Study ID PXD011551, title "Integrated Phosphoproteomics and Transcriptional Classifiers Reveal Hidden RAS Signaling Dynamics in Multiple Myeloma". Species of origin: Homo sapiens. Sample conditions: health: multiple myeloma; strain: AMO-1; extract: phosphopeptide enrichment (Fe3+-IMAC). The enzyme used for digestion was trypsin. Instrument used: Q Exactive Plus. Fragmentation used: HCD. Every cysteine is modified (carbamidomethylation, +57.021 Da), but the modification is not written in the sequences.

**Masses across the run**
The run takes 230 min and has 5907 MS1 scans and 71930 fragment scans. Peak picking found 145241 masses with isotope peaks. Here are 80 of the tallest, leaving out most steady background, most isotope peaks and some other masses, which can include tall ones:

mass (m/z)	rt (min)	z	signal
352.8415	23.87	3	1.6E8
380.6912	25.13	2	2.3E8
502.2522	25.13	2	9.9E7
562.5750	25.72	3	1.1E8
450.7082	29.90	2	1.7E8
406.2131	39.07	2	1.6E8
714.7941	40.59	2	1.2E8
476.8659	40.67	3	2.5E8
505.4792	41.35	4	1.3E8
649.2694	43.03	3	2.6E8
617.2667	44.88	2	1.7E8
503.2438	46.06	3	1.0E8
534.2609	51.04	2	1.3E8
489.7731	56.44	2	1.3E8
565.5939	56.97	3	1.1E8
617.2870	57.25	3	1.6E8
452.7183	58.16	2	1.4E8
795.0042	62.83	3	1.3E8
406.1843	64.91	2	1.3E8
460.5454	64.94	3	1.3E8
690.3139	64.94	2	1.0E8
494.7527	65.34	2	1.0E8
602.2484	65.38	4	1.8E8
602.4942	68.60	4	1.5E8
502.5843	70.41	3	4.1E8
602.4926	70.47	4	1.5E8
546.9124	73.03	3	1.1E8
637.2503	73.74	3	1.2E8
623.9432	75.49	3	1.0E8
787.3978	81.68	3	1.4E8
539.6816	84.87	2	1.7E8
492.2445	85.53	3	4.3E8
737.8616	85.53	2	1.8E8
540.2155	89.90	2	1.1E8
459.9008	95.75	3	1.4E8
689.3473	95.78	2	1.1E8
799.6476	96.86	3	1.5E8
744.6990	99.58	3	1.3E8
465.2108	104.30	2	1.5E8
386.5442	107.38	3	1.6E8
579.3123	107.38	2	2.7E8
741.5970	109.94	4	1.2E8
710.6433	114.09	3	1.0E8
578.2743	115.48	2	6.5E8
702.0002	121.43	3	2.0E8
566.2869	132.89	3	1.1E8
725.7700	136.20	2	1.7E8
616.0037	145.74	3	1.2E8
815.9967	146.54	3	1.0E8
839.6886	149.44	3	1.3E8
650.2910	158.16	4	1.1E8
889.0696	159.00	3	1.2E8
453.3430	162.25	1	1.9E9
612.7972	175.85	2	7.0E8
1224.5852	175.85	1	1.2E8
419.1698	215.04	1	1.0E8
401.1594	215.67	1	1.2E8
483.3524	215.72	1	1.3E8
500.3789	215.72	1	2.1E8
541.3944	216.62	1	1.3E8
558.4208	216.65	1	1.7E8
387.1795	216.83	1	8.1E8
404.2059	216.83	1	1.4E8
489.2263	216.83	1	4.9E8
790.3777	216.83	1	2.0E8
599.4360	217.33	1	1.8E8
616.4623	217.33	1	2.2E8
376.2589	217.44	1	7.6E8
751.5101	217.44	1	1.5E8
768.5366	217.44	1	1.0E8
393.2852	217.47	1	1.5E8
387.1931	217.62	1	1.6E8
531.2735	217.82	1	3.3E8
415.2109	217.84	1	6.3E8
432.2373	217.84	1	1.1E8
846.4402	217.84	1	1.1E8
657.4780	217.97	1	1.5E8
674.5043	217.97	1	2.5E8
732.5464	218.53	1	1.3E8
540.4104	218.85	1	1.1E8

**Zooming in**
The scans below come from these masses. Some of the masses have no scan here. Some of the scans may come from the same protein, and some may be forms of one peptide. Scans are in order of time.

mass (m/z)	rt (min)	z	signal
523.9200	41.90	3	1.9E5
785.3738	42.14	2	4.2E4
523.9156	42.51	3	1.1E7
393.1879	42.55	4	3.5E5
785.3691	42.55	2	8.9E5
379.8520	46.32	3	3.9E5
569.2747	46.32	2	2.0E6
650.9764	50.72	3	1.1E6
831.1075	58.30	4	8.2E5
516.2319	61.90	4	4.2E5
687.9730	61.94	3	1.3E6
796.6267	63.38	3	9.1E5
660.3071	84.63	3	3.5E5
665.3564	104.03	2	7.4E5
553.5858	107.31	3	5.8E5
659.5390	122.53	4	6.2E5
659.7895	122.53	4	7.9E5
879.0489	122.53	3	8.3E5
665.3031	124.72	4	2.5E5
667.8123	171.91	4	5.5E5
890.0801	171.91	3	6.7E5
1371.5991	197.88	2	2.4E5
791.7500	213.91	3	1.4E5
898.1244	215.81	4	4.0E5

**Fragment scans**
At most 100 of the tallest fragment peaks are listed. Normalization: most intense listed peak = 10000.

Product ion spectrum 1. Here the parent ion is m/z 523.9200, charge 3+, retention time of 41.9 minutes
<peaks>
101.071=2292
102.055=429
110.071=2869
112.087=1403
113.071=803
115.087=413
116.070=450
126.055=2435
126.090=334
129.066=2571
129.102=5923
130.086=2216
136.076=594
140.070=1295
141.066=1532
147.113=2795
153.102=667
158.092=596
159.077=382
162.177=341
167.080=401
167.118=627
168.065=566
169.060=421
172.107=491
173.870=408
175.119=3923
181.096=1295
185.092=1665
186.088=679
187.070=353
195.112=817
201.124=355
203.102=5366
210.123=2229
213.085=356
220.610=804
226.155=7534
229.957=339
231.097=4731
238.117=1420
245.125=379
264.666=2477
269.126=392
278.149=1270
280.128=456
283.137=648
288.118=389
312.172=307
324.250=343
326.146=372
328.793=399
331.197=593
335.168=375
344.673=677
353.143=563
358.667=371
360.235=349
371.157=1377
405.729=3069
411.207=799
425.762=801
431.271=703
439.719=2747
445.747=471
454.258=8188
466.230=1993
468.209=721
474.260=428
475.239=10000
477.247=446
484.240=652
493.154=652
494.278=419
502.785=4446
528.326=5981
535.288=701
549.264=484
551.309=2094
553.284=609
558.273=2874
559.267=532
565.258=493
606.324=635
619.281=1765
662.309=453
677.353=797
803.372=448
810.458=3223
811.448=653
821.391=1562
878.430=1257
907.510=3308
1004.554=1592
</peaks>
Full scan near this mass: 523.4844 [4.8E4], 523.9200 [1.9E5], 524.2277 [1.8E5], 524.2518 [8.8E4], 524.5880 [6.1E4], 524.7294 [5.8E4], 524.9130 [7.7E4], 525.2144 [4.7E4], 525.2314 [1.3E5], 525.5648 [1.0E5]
Marked peaks: 101.071 = imm(Q), 102.055 = imm(E), 112.087 = imm(R-NH3), 158.092 = y1-NH3+, 172.107 = y3-NH3++, 175.119 = y1+, 203.102 = a2+, 213.085 = b2-H2O+, 231.097 = b2+, 264.666 = y5++, 283.137 = PGQ internal, 288.118 = b3+, 360.235 = y3+, 371.157 = b4-H3PO4+, 405.729 = y8++, 431.271 = y4+, 445.747 = y9-NH3++, 454.258 = y9++, 468.209 = b5-H3PO4+, 477.247 = PPPGQ internal, 502.785 = y10++, 528.326 = y5+, 551.309 = y11++, 565.258 = b6-H3PO4+, 662.309 = b7-H3PO4+, 810.458 = y8+, 907.510 = y9+, 1004.554 = y10+
Interpretation: TEGT(ph)PPPPGQPAKGR (0.98)
Source protein: Probable E3 ubiquitin-protein ligase HECTD4 (HECTD4, Q9Y4D8)

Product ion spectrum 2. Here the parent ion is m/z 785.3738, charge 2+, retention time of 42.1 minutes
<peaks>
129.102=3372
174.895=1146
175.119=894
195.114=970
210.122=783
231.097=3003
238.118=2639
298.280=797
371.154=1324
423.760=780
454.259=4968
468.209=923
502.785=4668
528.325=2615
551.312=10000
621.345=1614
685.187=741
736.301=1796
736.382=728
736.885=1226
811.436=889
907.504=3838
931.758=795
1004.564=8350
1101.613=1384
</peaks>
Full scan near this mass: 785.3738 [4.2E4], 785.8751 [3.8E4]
The same neutral mass as scan 1, in a different charge state and at about the same time. The peaks in common include that scan's b2+, y1+, y5+, y9+, y9++, y10+, y10++ and y11++.
Marked peaks: 175.119 = y1+, 195.114 = PP internal, 231.097 = b2+, 371.154 = b4-H3PO4+, 454.259 = y9++, 468.209 = b5-H3PO4+, 502.785 = y10++, 528.325 = y5+, 551.312 = y11++, 621.345 = y13-H3PO4++, 736.382 = precursor-H3PO4++, 736.885 = precursor-H3PO4++ isotope, 907.504 = y9+, 1004.564 = y10+, 1101.613 = y11+
Interpretation: TEGT(ph)PPPPGQPAKGR (0.90)
Source protein: Probable E3 ubiquitin-protein ligase HECTD4 (HECTD4, Q9Y4D8)

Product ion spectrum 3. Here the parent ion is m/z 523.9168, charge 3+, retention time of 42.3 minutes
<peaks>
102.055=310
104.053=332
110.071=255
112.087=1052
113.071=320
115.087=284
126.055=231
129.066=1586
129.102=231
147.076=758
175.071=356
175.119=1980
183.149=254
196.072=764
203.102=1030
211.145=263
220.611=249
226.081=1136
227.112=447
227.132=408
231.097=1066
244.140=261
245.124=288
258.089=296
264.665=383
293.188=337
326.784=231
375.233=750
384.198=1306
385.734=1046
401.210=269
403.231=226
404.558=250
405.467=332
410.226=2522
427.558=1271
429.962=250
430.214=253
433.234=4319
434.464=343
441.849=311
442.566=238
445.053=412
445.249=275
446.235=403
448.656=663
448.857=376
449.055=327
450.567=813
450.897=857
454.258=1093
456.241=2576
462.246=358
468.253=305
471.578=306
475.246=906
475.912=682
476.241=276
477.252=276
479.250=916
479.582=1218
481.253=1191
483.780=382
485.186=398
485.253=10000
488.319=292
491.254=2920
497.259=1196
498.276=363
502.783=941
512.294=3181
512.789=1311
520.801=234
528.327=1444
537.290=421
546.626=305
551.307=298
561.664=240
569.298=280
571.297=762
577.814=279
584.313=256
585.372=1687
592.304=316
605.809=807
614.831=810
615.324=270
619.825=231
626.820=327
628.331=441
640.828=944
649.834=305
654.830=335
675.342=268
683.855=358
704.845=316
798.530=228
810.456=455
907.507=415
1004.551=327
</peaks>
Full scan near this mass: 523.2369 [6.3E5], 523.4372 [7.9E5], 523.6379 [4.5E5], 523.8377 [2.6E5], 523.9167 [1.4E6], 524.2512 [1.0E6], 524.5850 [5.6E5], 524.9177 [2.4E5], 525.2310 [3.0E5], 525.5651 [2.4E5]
Same neutral mass as scan 2, at another charge and at about the same time. The peaks in common include that scan's b2+, y1+, y5+, y9+, y9++, y10+, y10++ and y11++.
Marked peaks: 102.055 = imm(E), 112.087 = imm(R-NH3), 175.119 = y1+, 203.102 = a2+, 231.097 = b2+, 264.665 = y5++, 454.258 = y9++, 491.254 = precursor-H3PO4+++, 502.783 = y10++, 528.327 = y5+, 551.307 = y11++, 810.456 = y8+, 907.507 = y9+, 1004.551 = y10+
Interpretation: TEGT(ph)PPPPGQPAKGR (0.90)
Source protein: Probable E3 ubiquitin-protein ligase HECTD4 (HECTD4, Q9Y4D8)

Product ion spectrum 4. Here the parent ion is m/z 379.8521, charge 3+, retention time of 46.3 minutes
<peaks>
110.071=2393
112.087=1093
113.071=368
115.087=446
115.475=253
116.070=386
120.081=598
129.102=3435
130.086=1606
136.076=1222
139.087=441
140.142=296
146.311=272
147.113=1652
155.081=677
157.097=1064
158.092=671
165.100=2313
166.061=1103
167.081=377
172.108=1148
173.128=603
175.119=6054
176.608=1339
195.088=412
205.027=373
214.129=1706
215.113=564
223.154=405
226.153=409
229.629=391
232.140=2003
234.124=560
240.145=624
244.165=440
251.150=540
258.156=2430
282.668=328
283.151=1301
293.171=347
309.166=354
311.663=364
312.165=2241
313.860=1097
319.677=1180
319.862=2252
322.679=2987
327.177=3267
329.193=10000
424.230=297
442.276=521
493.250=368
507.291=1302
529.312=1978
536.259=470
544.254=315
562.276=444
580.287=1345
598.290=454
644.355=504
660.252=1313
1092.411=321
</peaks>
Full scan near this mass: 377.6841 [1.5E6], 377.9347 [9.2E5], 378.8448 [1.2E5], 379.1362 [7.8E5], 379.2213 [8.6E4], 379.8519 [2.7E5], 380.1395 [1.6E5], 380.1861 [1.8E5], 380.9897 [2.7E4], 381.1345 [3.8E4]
Marked peaks: 112.087 = imm(R-NH3), 155.081 = PG internal, 158.092 = y1-NH3+, 165.100 = y3++, 175.119 = y1+, 214.129 = y2-H2O+, 215.113 = y2-NH3+, 232.140 = y2+, 240.145 = b2-H2O+, 258.156 = b2+, 312.165 = y3-NH3+, 327.177 = b3-H3PO4+, 329.193 = y3+, 424.230 = b4-H3PO4+, 442.276 = y4+, 529.312 = y5+, 598.290 = b6-H3PO4+
Interpretation: RTS(ph)PSSLPGR (0.85) / RTSPS(ph)SLPGR (0.10)
Too few site-determining ions to place the modification firmly.
Source protein: Transmembrane protein 201 (TMEM201, Q5SNT2)

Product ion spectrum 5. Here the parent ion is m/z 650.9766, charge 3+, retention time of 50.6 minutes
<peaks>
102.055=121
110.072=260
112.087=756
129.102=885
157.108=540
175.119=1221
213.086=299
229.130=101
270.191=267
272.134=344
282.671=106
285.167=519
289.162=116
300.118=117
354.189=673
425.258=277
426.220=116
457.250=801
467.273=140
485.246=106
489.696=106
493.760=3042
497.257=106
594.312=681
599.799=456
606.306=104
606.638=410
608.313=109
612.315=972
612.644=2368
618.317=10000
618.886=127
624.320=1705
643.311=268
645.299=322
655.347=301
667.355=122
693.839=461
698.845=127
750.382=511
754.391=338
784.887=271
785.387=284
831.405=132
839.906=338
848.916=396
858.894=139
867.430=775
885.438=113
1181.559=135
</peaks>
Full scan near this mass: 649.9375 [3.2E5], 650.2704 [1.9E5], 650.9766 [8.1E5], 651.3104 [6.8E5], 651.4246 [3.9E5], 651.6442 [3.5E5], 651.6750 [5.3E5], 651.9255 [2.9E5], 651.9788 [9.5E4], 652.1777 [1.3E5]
Marked peaks: 112.087 = imm(R-NH3), 157.108 = y1-H2O+, 175.119 = y1+, 213.086 = PD internal, 229.130 = y4++, 272.134 = y2-NH3+, 285.167 = b2+, 289.162 = y2+, 300.118 = SPD internal, 354.189 = b3-H3PO4+, 457.250 = y4+, 467.273 = b4-H3PO4+, 485.246 = y9-NH3++, 493.760 = y9++, 599.799 = y11++, 618.317 = precursor-H3PO4+++, 643.311 = y12++, 645.299 = precursor-NH3+++, 655.347 = b6-H3PO4+, 693.839 = y13++, 698.845 = b13-H3PO4++, 750.382 = y14++, 754.391 = y7-NH3+, 784.887 = y15-H3PO4++, 785.387 = y15-H3PO4++ isotope, 848.916 = y16-H3PO4++, 867.430 = b8-H3PO4+, 1181.559 = y11-NH3+
Interpretation: RQS(ph)LTSPDSQSARPANR (0.99)
Source protein: Probable E3 ubiquitin-protein ligase HERC1 (HERC1, Q15751)

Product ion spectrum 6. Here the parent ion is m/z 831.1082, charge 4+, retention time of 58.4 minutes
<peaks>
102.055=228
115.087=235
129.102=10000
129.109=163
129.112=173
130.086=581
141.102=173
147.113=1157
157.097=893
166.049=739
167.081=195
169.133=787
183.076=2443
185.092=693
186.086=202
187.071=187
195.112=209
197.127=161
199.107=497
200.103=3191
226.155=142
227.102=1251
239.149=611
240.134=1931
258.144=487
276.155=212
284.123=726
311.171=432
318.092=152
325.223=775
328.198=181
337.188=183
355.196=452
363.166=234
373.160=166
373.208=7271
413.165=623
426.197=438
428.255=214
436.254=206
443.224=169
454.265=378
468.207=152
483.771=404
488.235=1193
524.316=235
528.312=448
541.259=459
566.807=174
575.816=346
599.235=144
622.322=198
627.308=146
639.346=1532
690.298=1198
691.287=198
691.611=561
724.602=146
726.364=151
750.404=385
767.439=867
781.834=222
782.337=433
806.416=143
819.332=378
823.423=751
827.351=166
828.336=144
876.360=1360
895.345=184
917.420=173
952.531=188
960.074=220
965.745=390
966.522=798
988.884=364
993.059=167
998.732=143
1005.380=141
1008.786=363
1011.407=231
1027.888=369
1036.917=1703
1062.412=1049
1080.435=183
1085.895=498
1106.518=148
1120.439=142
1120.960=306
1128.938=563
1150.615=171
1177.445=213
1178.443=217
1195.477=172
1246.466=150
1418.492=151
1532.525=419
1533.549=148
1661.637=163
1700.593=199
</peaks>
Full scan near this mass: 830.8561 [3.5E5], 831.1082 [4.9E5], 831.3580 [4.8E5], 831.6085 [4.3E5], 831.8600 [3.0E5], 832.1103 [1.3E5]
Marked peaks: 102.055 = imm(E), 129.102 = y1-H2O+, 130.086 = y1-NH3+, 147.113 = y1+, 157.097 = PS-CO internal, 167.081 = PS-H2O internal, 169.133 = PV-CO internal, 183.076 = b2-NH3+, 185.092 = PS internal, 186.086 = GQ internal, 187.071 = EG internal, 197.127 = PV internal, 199.107 = PE-CO internal, 200.103 = b2+, 226.155 = KP internal, 227.102 = PE internal, 258.144 = y2-H2O+, 276.155 = y2+, 284.123 = PAD internal, 311.171 = b3-NH3+, 318.092 = SDD internal, 325.223 = KPV internal, 328.198 = b3+, 355.196 = b10+++, 373.208 = y3+, 413.165 = PADE internal, 443.224 = KEGQ internal, 454.265 = PVKE internal, 468.207 = PSPAD internal, 483.771 = b9++, 488.235 = y4+, 524.316 = b5+, 541.259 = PADEK internal, 566.807 = b11-H2O++, 575.816 = b11++, 639.346 = PVKEGQ internal, 690.298 = y6+, 819.332 = y7+, 876.360 = y8+, 895.345 = y17-H3PO4++, 966.522 = b9+, 1036.917 = y20-H3PO4++, 1062.412 = y10+, 1080.435 = y21-H3PO4++, 1085.895 = y20++, 1128.938 = y22-H3PO4++, 1150.615 = b11+, 1177.445 = y11+, 1178.443 = y11+ isotope, 1246.466 = y12-H3PO4+
Interpretation: AQKPVKEGQPSPADEKGNDS(ph)DGEGESDDPEK at M+1 (0.98)
Source protein: Vacuolar protein sorting-associated protein 4B (VPS4B, O75351)

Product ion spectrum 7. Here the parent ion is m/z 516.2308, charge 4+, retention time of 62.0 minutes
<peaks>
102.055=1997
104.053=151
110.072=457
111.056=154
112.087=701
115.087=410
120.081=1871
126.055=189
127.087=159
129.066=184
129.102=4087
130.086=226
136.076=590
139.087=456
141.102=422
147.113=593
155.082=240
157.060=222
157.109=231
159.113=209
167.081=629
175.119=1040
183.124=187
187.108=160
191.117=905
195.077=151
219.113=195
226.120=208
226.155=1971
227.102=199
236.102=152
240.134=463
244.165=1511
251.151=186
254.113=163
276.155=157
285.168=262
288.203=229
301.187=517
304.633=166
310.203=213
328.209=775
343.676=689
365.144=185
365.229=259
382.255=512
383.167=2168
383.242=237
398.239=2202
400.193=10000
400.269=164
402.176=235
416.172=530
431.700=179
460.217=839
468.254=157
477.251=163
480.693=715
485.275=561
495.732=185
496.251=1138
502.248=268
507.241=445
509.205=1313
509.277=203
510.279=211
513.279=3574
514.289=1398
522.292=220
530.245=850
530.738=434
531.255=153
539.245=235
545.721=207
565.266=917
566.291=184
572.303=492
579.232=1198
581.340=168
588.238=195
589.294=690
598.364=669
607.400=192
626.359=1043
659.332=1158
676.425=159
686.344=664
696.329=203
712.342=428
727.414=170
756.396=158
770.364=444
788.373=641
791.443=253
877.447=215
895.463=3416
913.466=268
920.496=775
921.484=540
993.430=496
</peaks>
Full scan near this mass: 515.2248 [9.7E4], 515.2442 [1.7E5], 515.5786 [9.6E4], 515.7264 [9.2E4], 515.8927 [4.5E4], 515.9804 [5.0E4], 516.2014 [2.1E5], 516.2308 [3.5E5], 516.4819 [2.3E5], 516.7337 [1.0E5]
Marked peaks: 102.055 = imm(E), 104.053 = imm(M), 110.072 = imm(H), 112.087 = imm(R-NH3), 129.102 = y1-H2O+, 130.086 = y1-NH3+, 147.113 = y1+, 226.155 = y2-H2O+, 244.165 = y2+, 301.187 = y3+, 398.239 = y4+, 416.172 = b7++, 431.700 = b8-H3PO4++, 460.217 = b9-H3PO4++, 480.693 = b8++, 485.275 = y5+, 495.732 = b10-H3PO4++, 496.251 = b4+, 509.205 = b9++, 539.245 = b11-H3PO4++, 565.266 = b5-H3PO4+, 572.303 = y6+, 579.232 = b11-H2O++, 588.238 = b11++, 659.332 = y7+, 770.364 = y8-H2O+, 788.373 = y8+
Interpretation: MRAHS(ph)PAEGASVESSSPGPK (0.99)
Source protein: Folliculin (FLCN, Q8NFG4)

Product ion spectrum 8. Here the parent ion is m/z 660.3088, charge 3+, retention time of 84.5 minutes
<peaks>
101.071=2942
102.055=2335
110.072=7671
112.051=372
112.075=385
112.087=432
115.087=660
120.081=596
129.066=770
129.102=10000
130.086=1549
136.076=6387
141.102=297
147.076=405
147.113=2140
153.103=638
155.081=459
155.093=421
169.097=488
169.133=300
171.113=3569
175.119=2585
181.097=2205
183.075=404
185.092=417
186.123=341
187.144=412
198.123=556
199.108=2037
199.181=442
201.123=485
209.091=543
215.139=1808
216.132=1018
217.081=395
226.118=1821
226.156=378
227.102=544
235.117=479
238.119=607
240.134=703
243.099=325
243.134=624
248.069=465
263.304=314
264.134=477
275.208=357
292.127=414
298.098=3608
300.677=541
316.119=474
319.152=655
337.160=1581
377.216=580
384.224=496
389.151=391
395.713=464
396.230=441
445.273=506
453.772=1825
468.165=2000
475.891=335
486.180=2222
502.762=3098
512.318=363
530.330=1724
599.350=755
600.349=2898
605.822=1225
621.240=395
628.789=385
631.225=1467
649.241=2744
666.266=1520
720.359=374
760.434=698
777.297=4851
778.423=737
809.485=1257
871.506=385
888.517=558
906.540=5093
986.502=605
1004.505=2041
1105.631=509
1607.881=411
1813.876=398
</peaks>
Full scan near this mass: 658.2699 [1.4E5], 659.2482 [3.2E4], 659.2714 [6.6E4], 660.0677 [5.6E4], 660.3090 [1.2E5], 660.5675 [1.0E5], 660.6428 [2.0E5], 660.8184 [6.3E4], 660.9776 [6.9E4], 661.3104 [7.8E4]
Marked peaks: 101.071 = imm(Q), 110.072 = imm(H), 129.102 = y1-H2O+, 130.086 = y1-NH3+, 136.076 = imm(Y), 141.102 = PA-CO internal, 147.113 = y1+, 169.097 = PA internal, 171.113 = PT-CO internal, 181.097 = PT-H2O internal, 198.123 = QP-CO internal, 199.108 = PT internal, 216.132 = SK internal, 226.118 = QP internal, 248.069 = CS internal, 264.134 = YQ-CO internal, 275.208 = y2+, 292.127 = YQ internal, 298.098 = b2+, 316.119 = b5-H2O++, 384.224 = PASK internal, 389.151 = b6++, 453.772 = y9-H3PO4++, 468.165 = b4-H2O+, 486.180 = b4+, 502.762 = y9++, 512.318 = y5-H2O+, 530.330 = y5+, 599.350 = y6-H3PO4+, 621.240 = a5+, 631.225 = b5-H2O+, 649.241 = b5+, 777.297 = b6+, 809.485 = y8-H3PO4+, 906.540 = y9-H3PO4+, 986.502 = y9-H2O+
Interpretation: HCSTYQPTPPLS(ph)PASKK (0.99)
Source protein: Sentrin-specific protease 6 (SENP6, Q9GZR1)

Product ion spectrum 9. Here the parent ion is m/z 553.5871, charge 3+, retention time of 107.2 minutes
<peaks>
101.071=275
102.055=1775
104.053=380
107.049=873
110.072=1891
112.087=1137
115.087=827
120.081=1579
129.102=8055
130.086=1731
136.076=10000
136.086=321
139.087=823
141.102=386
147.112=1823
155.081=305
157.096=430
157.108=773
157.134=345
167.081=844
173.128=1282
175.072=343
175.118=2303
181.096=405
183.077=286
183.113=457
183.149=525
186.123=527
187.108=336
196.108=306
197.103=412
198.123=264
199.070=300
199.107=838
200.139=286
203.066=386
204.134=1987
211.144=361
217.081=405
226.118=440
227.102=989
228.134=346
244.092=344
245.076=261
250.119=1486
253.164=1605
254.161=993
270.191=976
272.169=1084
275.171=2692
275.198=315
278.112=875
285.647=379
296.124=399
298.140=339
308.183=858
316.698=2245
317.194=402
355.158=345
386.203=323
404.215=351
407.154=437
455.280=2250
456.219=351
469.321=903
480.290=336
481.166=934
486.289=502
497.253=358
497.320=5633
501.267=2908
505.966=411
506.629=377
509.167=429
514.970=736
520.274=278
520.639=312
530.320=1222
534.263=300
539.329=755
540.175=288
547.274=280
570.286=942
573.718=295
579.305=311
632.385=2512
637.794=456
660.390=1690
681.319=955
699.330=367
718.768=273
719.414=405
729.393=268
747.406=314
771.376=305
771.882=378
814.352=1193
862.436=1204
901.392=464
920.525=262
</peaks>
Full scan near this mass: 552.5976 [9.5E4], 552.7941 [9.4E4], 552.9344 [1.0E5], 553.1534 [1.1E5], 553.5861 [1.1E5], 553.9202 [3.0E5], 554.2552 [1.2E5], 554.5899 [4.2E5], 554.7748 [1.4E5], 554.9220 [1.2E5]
Marked peaks: 102.055 = imm(E), 112.087 = imm(R-NH3), 129.102 = y1-H2O+, 130.086 = y1-NH3+, 136.076 = imm(Y), 147.112 = y1+, 186.123 = y2-H2O+, 187.108 = y2-NH3+, 204.134 = y2+, 253.164 = b2-NH3+, 270.191 = b2+, 275.171 = y3+, 285.647 = y6-H3PO4++, 298.140 = PEA internal, 355.158 = PEAG internal, 386.203 = y4-H2O+, 404.215 = y4+, 469.321 = a4+, 480.290 = b4-NH3+, 497.320 = b4+, 501.267 = y5+, 570.286 = y6-H3PO4+, 632.385 = a5+, 660.390 = b5+, 699.330 = y7-H3PO4+, 729.393 = b6-H2O+, 747.406 = b6+, 814.352 = y8-H3PO4+, 862.436 = b7+, 901.392 = y9-H3PO4+
Interpretation: IRLNYSDES(ph)PEAGK (0.99)
Source protein: Sentrin-specific protease 6 (SENP6, Q9GZR1)

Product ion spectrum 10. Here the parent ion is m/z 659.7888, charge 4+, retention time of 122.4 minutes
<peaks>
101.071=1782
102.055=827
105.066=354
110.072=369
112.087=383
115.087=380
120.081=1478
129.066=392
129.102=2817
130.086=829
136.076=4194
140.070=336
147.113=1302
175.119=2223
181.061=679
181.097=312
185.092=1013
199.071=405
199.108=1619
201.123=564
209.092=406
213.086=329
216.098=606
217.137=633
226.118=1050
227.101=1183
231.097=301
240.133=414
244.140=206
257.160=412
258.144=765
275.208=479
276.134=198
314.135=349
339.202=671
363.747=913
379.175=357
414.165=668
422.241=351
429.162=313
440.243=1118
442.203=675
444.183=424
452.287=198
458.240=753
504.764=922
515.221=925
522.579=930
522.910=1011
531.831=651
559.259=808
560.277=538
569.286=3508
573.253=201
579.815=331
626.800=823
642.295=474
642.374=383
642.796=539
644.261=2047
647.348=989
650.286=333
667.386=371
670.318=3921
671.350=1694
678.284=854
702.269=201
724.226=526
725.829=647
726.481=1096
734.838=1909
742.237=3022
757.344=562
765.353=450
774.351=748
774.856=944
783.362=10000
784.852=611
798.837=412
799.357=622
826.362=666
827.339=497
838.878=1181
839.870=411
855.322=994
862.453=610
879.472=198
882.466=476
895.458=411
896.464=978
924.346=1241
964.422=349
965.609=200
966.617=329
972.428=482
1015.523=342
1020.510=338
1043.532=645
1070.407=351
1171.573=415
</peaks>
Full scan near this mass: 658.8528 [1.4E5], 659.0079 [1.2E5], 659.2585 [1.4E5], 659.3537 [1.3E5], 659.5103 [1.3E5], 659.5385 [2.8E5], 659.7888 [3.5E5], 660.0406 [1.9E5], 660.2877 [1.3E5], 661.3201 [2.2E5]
Marked peaks: 101.071 = imm(Q), 102.055 = imm(E), 112.087 = imm(R-NH3), 130.086 = y3+++, 136.076 = imm(Y), 175.119 = y1+, 199.108 = PE-CO internal, 201.123 = LS internal, 209.092 = PE-H2O internal, 216.098 = SQ internal, 226.118 = QP internal, 227.101 = PE internal, 240.133 = LSG-H2O internal, 244.140 = b2+, 258.144 = LSG internal, 314.135 = PES internal, 379.175 = b7-H3PO4++, 429.162 = PESD internal, 440.243 = y8++, 442.203 = b4-H3PO4+, 458.240 = y4-NH3+, 504.764 = y9++, 522.579 = y14+++, 522.910 = y14+++ isotope, 560.277 = y10-H2O++, 569.286 = y10++, 626.800 = y11++, 642.374 = y6-NH3+, 644.261 = b6-H3PO4+, 670.318 = y12++, 724.226 = b6-H2O+, 725.829 = y13-H2O++, 734.838 = y13++, 742.237 = b6+, 757.344 = b7-H3PO4+, 774.351 = y14-H2O++, 774.856 = y14-NH3++, 783.362 = y14++, 838.878 = y15-NH3++, 855.322 = b7+, 862.453 = y8-NH3+, 879.472 = y8+, 924.346 = b8-H2O+, 972.428 = b9-H3PO4+, 1070.407 = b9+
Interpretation: SRS(ph)ESDLSQPESDEEGYALSGRR at M+1 (0.75) / S(ph)RSESDLSQPESDEEGYALSGRR at M+1 (0.10) / SRSES(ph)DLSQPESDEEGYALSGRR at M+1 (0.10)
Too few site-determining ions to place the modification firmly.
Source protein: Probable E3 ubiquitin-protein ligase HERC1 (HERC1, Q15751)

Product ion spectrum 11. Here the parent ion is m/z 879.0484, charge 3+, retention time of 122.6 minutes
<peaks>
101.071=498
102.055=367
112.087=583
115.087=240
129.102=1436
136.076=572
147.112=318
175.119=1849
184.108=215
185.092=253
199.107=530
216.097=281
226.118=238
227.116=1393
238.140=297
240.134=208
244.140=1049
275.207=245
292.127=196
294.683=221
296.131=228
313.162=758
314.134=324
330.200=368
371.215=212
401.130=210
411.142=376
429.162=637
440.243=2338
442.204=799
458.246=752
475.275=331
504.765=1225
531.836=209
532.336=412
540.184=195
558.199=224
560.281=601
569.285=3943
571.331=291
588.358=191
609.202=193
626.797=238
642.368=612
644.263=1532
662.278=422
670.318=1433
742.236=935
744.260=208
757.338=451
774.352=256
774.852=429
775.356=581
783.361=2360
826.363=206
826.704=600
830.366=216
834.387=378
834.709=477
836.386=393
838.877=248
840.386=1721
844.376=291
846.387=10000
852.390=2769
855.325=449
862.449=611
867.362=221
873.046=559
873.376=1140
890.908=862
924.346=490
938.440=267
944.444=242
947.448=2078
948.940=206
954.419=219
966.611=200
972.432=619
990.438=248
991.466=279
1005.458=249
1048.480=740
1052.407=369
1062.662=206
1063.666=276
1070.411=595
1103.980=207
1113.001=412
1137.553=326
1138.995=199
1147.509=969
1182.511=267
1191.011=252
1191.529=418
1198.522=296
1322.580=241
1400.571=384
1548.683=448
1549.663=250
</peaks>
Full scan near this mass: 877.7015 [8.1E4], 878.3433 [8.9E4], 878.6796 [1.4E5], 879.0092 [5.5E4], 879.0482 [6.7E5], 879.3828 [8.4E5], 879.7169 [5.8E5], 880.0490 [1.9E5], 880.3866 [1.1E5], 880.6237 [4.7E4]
Marked peaks: 101.071 = imm(Q), 102.055 = imm(E), 112.087 = imm(R-NH3), 136.076 = imm(Y), 175.119 = y1+, 216.097 = SQ internal, 226.118 = QP internal, 227.116 = b2-NH3+, 238.140 = y4++, 244.140 = b2+, 292.127 = GYA internal, 294.683 = y5++, 313.162 = b3-H3PO4+, 314.134 = PES internal, 330.200 = y6++, 371.215 = y3-NH3+, 411.142 = b3+, 429.162 = PESD internal, 440.243 = y8++, 442.204 = b4-H3PO4+, 458.246 = y4-NH3+, 475.275 = y4+, 504.765 = y9++, 540.184 = b4+, 560.281 = y10-H2O++, 569.285 = y10++, 571.331 = y5-NH3+, 588.358 = y5+, 609.202 = b5-H2O+, 626.797 = y11++, 642.368 = y6-NH3+, 644.263 = b6-H3PO4+, 670.318 = y12++, 742.236 = b6+, 757.338 = b7-H3PO4+, 774.352 = y14-H2O++, 774.852 = y14-NH3++, 775.356 = y14-NH3++ isotope, 783.361 = y14++, 838.877 = y15-NH3++, 844.376 = b8-H3PO4+, 846.387 = precursor-H3PO4+++, 855.325 = b7+, 862.449 = y8-NH3+, 873.046 = precursor-H2O+++, 873.376 = precursor-NH3+++, 890.908 = y16++, 924.346 = b8-H2O+, 938.440 = y17-H2O++, 947.448 = y17++, 972.432 = b9-H3PO4+, 1048.480 = y19++, 1052.407 = b9-H2O+, 1070.411 = b9+, 1103.980 = b21-H3PO4++, 1113.001 = y20++, 1137.553 = y10+, 1147.509 = y21-H3PO4++, 1198.522 = b11-H3PO4+, 1322.580 = y12-NH3+, 1548.683 = y14-NH3+
Interpretation: SRS(ph)ESDLSQPESDEEGYALSGRR (0.99)
Source protein: Probable E3 ubiquitin-protein ligase HERC1 (HERC1, Q15751)

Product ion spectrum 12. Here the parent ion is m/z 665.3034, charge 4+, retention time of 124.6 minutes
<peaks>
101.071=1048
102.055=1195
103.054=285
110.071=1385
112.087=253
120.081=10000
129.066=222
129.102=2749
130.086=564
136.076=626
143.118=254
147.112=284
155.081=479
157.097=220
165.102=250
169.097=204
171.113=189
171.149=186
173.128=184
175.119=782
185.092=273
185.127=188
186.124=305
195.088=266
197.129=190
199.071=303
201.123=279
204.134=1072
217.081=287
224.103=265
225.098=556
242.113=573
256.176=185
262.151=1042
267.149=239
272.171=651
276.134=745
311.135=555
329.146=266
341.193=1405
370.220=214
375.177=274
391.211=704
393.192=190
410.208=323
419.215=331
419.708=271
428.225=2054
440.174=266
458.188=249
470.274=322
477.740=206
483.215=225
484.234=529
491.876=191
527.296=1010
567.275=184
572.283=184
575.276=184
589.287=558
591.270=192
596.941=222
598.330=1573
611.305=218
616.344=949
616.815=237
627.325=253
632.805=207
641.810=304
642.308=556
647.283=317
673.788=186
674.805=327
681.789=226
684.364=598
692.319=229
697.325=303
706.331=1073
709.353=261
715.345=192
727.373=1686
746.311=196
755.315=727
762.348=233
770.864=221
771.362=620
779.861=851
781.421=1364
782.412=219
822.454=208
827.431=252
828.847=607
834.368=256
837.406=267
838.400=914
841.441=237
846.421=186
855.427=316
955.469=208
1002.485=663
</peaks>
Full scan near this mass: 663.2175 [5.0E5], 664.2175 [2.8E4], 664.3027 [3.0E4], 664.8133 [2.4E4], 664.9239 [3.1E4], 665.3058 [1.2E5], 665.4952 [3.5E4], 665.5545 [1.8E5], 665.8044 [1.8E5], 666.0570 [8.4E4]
Marked peaks: 101.071 = imm(Q), 102.055 = imm(E), 110.071 = imm(H), 112.087 = imm(R-NH3), 120.081 = b2-NH3++, 129.102 = y1-H2O+, 130.086 = y1-NH3+, 143.118 = AV-CO internal, 147.112 = y1+, 155.081 = PG internal, 157.097 = SP-CO internal, 171.113 = AV internal, 185.092 = SP internal, 186.124 = y2-H2O+, 195.088 = HG internal, 199.071 = ES-H2O internal, 204.134 = y2+, 217.081 = ES internal, 224.103 = SPG-H2O internal, 225.098 = SH internal, 242.113 = SPG internal, 256.176 = b2+, 276.134 = FQ internal, 311.135 = QEA-H2O internal, 329.146 = QEA internal, 341.193 = y3+, 370.220 = b3+, 410.208 = y4-H2O+, 419.215 = y8-H2O++, 419.708 = y8-NH3++, 428.225 = y4+, 458.188 = PGSSE internal, 477.740 = b9-H3PO4++, 483.215 = b8++, 527.296 = y5+, 598.330 = y6+, 641.810 = b13-H3PO4++, 647.283 = b12++, 674.805 = y12-NH3++, 681.789 = b13-H2O++, 706.331 = b14-H3PO4++, 709.353 = y7-H2O+, 727.373 = y7+, 746.311 = b14-H2O++, 755.315 = b14++, 779.861 = b15-H3PO4++, 828.847 = b15++, 838.400 = y8-NH3+, 855.427 = y8+, 1002.485 = y9+
Interpretation: RVNS(ph)NGKESPGSSEFFQEAVSHGK (0.50) / RVNSNGKES(ph)PGSSEFFQEAVSHGK (0.45)
Too few site-determining ions to place the modification firmly.
Source protein: Mesoderm induction early response protein 1 (MIER1, Q8N108)

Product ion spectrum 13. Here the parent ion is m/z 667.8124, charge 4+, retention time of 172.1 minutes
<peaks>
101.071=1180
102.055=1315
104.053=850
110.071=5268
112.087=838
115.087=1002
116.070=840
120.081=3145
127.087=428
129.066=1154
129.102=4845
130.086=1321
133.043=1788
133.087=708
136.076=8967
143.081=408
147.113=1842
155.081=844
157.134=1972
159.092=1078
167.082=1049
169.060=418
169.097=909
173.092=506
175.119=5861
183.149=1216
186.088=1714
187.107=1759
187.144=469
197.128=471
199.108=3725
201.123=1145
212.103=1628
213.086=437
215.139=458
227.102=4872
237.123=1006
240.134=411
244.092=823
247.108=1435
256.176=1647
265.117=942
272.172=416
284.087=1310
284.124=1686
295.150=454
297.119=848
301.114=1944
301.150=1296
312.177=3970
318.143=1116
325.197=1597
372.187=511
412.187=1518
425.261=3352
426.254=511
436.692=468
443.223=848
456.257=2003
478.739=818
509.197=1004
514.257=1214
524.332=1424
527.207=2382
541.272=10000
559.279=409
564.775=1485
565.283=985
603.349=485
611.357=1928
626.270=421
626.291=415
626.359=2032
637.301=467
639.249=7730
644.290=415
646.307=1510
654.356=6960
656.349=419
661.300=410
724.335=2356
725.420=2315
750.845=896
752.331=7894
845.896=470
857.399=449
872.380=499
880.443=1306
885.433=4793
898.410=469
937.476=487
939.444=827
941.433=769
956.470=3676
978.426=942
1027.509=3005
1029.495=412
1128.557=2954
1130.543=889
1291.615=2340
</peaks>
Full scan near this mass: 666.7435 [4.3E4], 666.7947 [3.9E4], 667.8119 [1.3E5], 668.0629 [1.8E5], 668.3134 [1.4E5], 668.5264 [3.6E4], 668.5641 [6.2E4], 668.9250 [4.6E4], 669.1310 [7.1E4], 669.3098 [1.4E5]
Marked peaks: 101.071 = imm(Q), 102.055 = imm(E), 110.071 = imm(H), 112.087 = imm(R-NH3), 115.087 = AA-CO internal, 120.081 = b2-NH3++, 133.043 = imm(C(cam)), 136.076 = imm(Y), 143.081 = AA internal, 155.081 = TA-H2O internal, 169.097 = SV-H2O internal, 173.092 = TA internal, 175.119 = y1+, 186.088 = GQ internal, 187.107 = SV internal, 199.108 = PE-CO internal, 227.102 = PE internal, 237.123 = YT-CO internal, 244.092 = QD internal, 247.108 = YT-H2O internal, 256.176 = b2+, 265.117 = YT internal, 284.124 = PEG internal, 295.150 = y2-NH3+, 301.114 = GQD internal, 301.150 = NSV internal, 312.177 = y2+, 325.197 = b3-H3PO4+, 425.261 = y3+, 443.223 = y7++, 478.739 = y8++, 514.257 = y9++, 524.332 = y4+, 527.207 = PEGQD internal, 541.272 = b5-H3PO4+, 564.775 = y10++, 611.357 = y5+, 637.301 = y11-H2O++, 639.249 = b5+, 646.307 = y11++, 654.356 = b6-H3PO4+, 724.335 = a6+, 752.331 = b6+, 845.896 = y15++, 880.443 = b8-H3PO4+, 885.433 = y7+, 937.476 = b9-H3PO4+, 939.444 = y8-NH3+, 956.470 = y8+, 978.426 = b8+, 1027.509 = y9+, 1128.557 = y10+, 1291.615 = y11+
Interpretation: RVS(ph)TDLPEGQDVYTAACNSVIHR (0.85) / RVST(ph)DLPEGQDVYTAACNSVIHR (0.10)
Too few site-determining ions to place the modification firmly.
Source protein: Probable E3 ubiquitin-protein ligase HERC1 (HERC1, Q15751)

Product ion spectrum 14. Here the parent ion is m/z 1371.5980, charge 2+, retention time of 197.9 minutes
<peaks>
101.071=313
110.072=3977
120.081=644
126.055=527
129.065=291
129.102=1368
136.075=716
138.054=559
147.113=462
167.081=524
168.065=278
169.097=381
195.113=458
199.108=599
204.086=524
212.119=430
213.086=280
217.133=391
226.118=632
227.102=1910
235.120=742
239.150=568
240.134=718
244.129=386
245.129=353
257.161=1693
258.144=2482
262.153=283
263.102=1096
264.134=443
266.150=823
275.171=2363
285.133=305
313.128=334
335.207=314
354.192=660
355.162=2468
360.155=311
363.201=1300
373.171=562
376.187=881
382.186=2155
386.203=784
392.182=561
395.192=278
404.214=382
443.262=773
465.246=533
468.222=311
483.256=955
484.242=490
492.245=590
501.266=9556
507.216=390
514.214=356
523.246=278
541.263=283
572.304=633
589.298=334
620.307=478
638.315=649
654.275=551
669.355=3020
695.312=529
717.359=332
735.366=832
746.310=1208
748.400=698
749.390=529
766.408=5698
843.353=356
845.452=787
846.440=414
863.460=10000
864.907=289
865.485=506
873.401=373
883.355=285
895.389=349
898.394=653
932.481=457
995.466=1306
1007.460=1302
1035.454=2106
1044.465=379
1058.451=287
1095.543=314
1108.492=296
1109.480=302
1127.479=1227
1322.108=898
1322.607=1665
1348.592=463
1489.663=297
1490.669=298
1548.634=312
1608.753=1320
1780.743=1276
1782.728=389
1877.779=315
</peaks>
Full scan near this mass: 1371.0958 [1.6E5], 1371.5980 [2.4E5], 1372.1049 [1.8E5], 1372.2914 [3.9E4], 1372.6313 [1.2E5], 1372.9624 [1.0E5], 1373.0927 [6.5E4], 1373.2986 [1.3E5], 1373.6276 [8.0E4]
Marked peaks: no assignments
Interpretation: unidentified

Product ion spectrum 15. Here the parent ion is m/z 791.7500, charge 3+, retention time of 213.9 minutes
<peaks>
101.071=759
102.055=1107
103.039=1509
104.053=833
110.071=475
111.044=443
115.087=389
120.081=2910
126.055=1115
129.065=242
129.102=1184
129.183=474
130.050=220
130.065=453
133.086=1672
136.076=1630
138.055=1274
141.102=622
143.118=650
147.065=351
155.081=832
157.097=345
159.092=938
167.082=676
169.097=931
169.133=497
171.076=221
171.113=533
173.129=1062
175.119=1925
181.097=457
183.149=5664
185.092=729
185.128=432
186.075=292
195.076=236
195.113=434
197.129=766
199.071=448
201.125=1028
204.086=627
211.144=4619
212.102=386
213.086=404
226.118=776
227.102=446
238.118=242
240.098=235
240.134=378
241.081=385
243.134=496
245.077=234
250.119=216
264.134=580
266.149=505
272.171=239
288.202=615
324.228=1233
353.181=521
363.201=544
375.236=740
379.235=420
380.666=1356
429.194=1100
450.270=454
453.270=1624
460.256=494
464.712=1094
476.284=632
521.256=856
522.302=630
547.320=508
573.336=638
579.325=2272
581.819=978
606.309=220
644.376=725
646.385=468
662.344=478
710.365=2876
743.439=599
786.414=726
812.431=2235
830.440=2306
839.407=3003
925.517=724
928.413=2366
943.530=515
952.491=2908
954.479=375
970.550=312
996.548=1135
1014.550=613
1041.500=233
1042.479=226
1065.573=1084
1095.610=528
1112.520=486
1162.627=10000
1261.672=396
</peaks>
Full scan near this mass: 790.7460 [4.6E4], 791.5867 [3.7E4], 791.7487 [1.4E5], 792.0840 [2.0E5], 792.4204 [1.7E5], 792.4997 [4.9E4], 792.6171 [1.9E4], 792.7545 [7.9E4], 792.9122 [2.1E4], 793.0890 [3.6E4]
Marked peaks: 102.055 = imm(E), 104.053 = imm(M), 120.081 = imm(F), 173.129 = a2+, 175.119 = y1+, 201.125 = b2+, 266.149 = PPA internal, 288.202 = y2+, 324.228 = PLL internal, 363.201 = PPPA internal, 375.236 = y3+, 379.235 = PPAI internal, 450.270 = PPAIA internal, 453.270 = PLLE internal, 460.256 = PPPPA internal, 476.284 = PPPAI internal, 522.302 = y4+, 547.320 = PPPAIA internal, 573.336 = PPPPAI internal, 579.325 = y5+, 581.819 = y10++, 662.344 = b7-H3PO4+, 710.365 = y6+, 830.440 = b9-H3PO4+, 839.407 = y7+, 928.413 = b9+, 943.530 = b10-H3PO4+, 952.491 = y8+, 1041.500 = b10+, 1065.573 = y9+, 1162.627 = y10+
Interpretation: LSTS(ph)PPPPAIAVPLLEMGFSLR (0.70) / LST(ph)SPPPPAIAVPLLEMGFSLR (0.20)
Too few site-determining ions to place the modification firmly.
Source protein: Probable E3 ubiquitin-protein ligase HERC1 (HERC1, Q15751)

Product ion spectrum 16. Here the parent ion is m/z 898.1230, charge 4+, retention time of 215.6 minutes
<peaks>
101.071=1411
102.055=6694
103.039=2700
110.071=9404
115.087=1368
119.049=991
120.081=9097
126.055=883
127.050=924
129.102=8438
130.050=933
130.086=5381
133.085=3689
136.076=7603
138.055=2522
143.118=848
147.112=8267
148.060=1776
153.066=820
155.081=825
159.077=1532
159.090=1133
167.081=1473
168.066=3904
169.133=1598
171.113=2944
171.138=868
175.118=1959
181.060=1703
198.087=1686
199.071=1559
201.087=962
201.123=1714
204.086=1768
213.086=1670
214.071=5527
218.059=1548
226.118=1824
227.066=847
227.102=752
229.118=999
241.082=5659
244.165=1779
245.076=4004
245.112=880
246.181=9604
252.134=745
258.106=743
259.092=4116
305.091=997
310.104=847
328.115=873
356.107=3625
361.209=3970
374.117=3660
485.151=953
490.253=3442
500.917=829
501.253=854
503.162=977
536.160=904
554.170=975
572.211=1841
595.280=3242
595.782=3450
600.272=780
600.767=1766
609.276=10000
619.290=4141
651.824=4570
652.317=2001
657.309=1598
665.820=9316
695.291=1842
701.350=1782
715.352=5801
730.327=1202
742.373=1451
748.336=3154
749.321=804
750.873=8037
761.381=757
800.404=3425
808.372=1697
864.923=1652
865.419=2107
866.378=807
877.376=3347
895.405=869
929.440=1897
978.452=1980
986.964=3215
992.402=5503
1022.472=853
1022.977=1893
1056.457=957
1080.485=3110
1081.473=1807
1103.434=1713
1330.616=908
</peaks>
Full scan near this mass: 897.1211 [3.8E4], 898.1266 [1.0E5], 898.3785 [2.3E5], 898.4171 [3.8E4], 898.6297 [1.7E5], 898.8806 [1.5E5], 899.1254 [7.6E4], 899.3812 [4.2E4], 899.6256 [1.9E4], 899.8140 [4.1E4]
Marked peaks: no assignments
Interpretation: unassigned

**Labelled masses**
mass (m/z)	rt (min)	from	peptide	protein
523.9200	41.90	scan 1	TEGT(ph)PPPPGQPAKGR	HECTD4
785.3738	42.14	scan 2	TEGT(ph)PPPPGQPAKGR	HECTD4
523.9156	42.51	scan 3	TEGT(ph)PPPPGQPAKGR	HECTD4
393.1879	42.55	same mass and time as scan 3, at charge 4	TEGT(ph)PPPPGQPAKGR	HECTD4
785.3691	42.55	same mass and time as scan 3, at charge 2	TEGT(ph)PPPPGQPAKGR	HECTD4
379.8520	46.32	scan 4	RTS(ph)PSSLPGR (site uncertain)	TMEM201
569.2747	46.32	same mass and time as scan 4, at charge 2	RTS(ph)PSSLPGR (site uncertain)	TMEM201
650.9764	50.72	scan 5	RQS(ph)LTSPDSQSARPANR	HERC1
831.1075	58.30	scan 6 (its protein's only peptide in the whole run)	AQKPVKEGQPSPADEKGNDS(ph)DGEGESDDPEK at M+1	VPS4B (rests on one peptide)
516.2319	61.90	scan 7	MRAHS(ph)PAEGASVESSSPGPK	FLCN
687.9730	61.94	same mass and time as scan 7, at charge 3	MRAHS(ph)PAEGASVESSSPGPK	FLCN
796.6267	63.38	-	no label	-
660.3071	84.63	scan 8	HCSTYQPTPPLS(ph)PASKK	SENP6
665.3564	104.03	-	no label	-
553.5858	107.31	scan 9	IRLNYSDES(ph)PEAGK	SENP6
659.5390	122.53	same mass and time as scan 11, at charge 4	SRS(ph)ESDLSQPESDEEGYALSGRR	HERC1
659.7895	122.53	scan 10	SRS(ph)ESDLSQPESDEEGYALSGRR at M+1 (site uncertain)	HERC1
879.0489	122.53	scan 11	SRS(ph)ESDLSQPESDEEGYALSGRR	HERC1
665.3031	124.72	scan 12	RVNS(ph)NGKESPGSSEFFQEAVSHGK (site uncertain)	MIER1
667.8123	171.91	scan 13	RVS(ph)TDLPEGQDVYTAACNSVIHR (site uncertain)	HERC1
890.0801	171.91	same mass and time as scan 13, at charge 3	RVS(ph)TDLPEGQDVYTAACNSVIHR (site uncertain)	HERC1
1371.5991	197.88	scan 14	no label	-
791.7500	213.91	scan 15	LSTS(ph)PPPPAIAVPLLEMGFSLR (site uncertain)	HERC1
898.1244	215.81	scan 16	no label	-

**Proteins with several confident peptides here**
- Scans 5, 10, 11, 13 and 15: 4 peptides of Probable E3 ubiquitin-protein ligase HERC1 (HERC1, Q15751). These scans cover residues 1426-1448, 1510-1532, 2718-2734 and 2744-2765 of its 4861 residues.
- Scans 8 and 9: 2 peptides of Sentrin-specific protease 6 (SENP6, Q9GZR1). These scans cover residues 210-226 and 911-924 of its 1112 residues.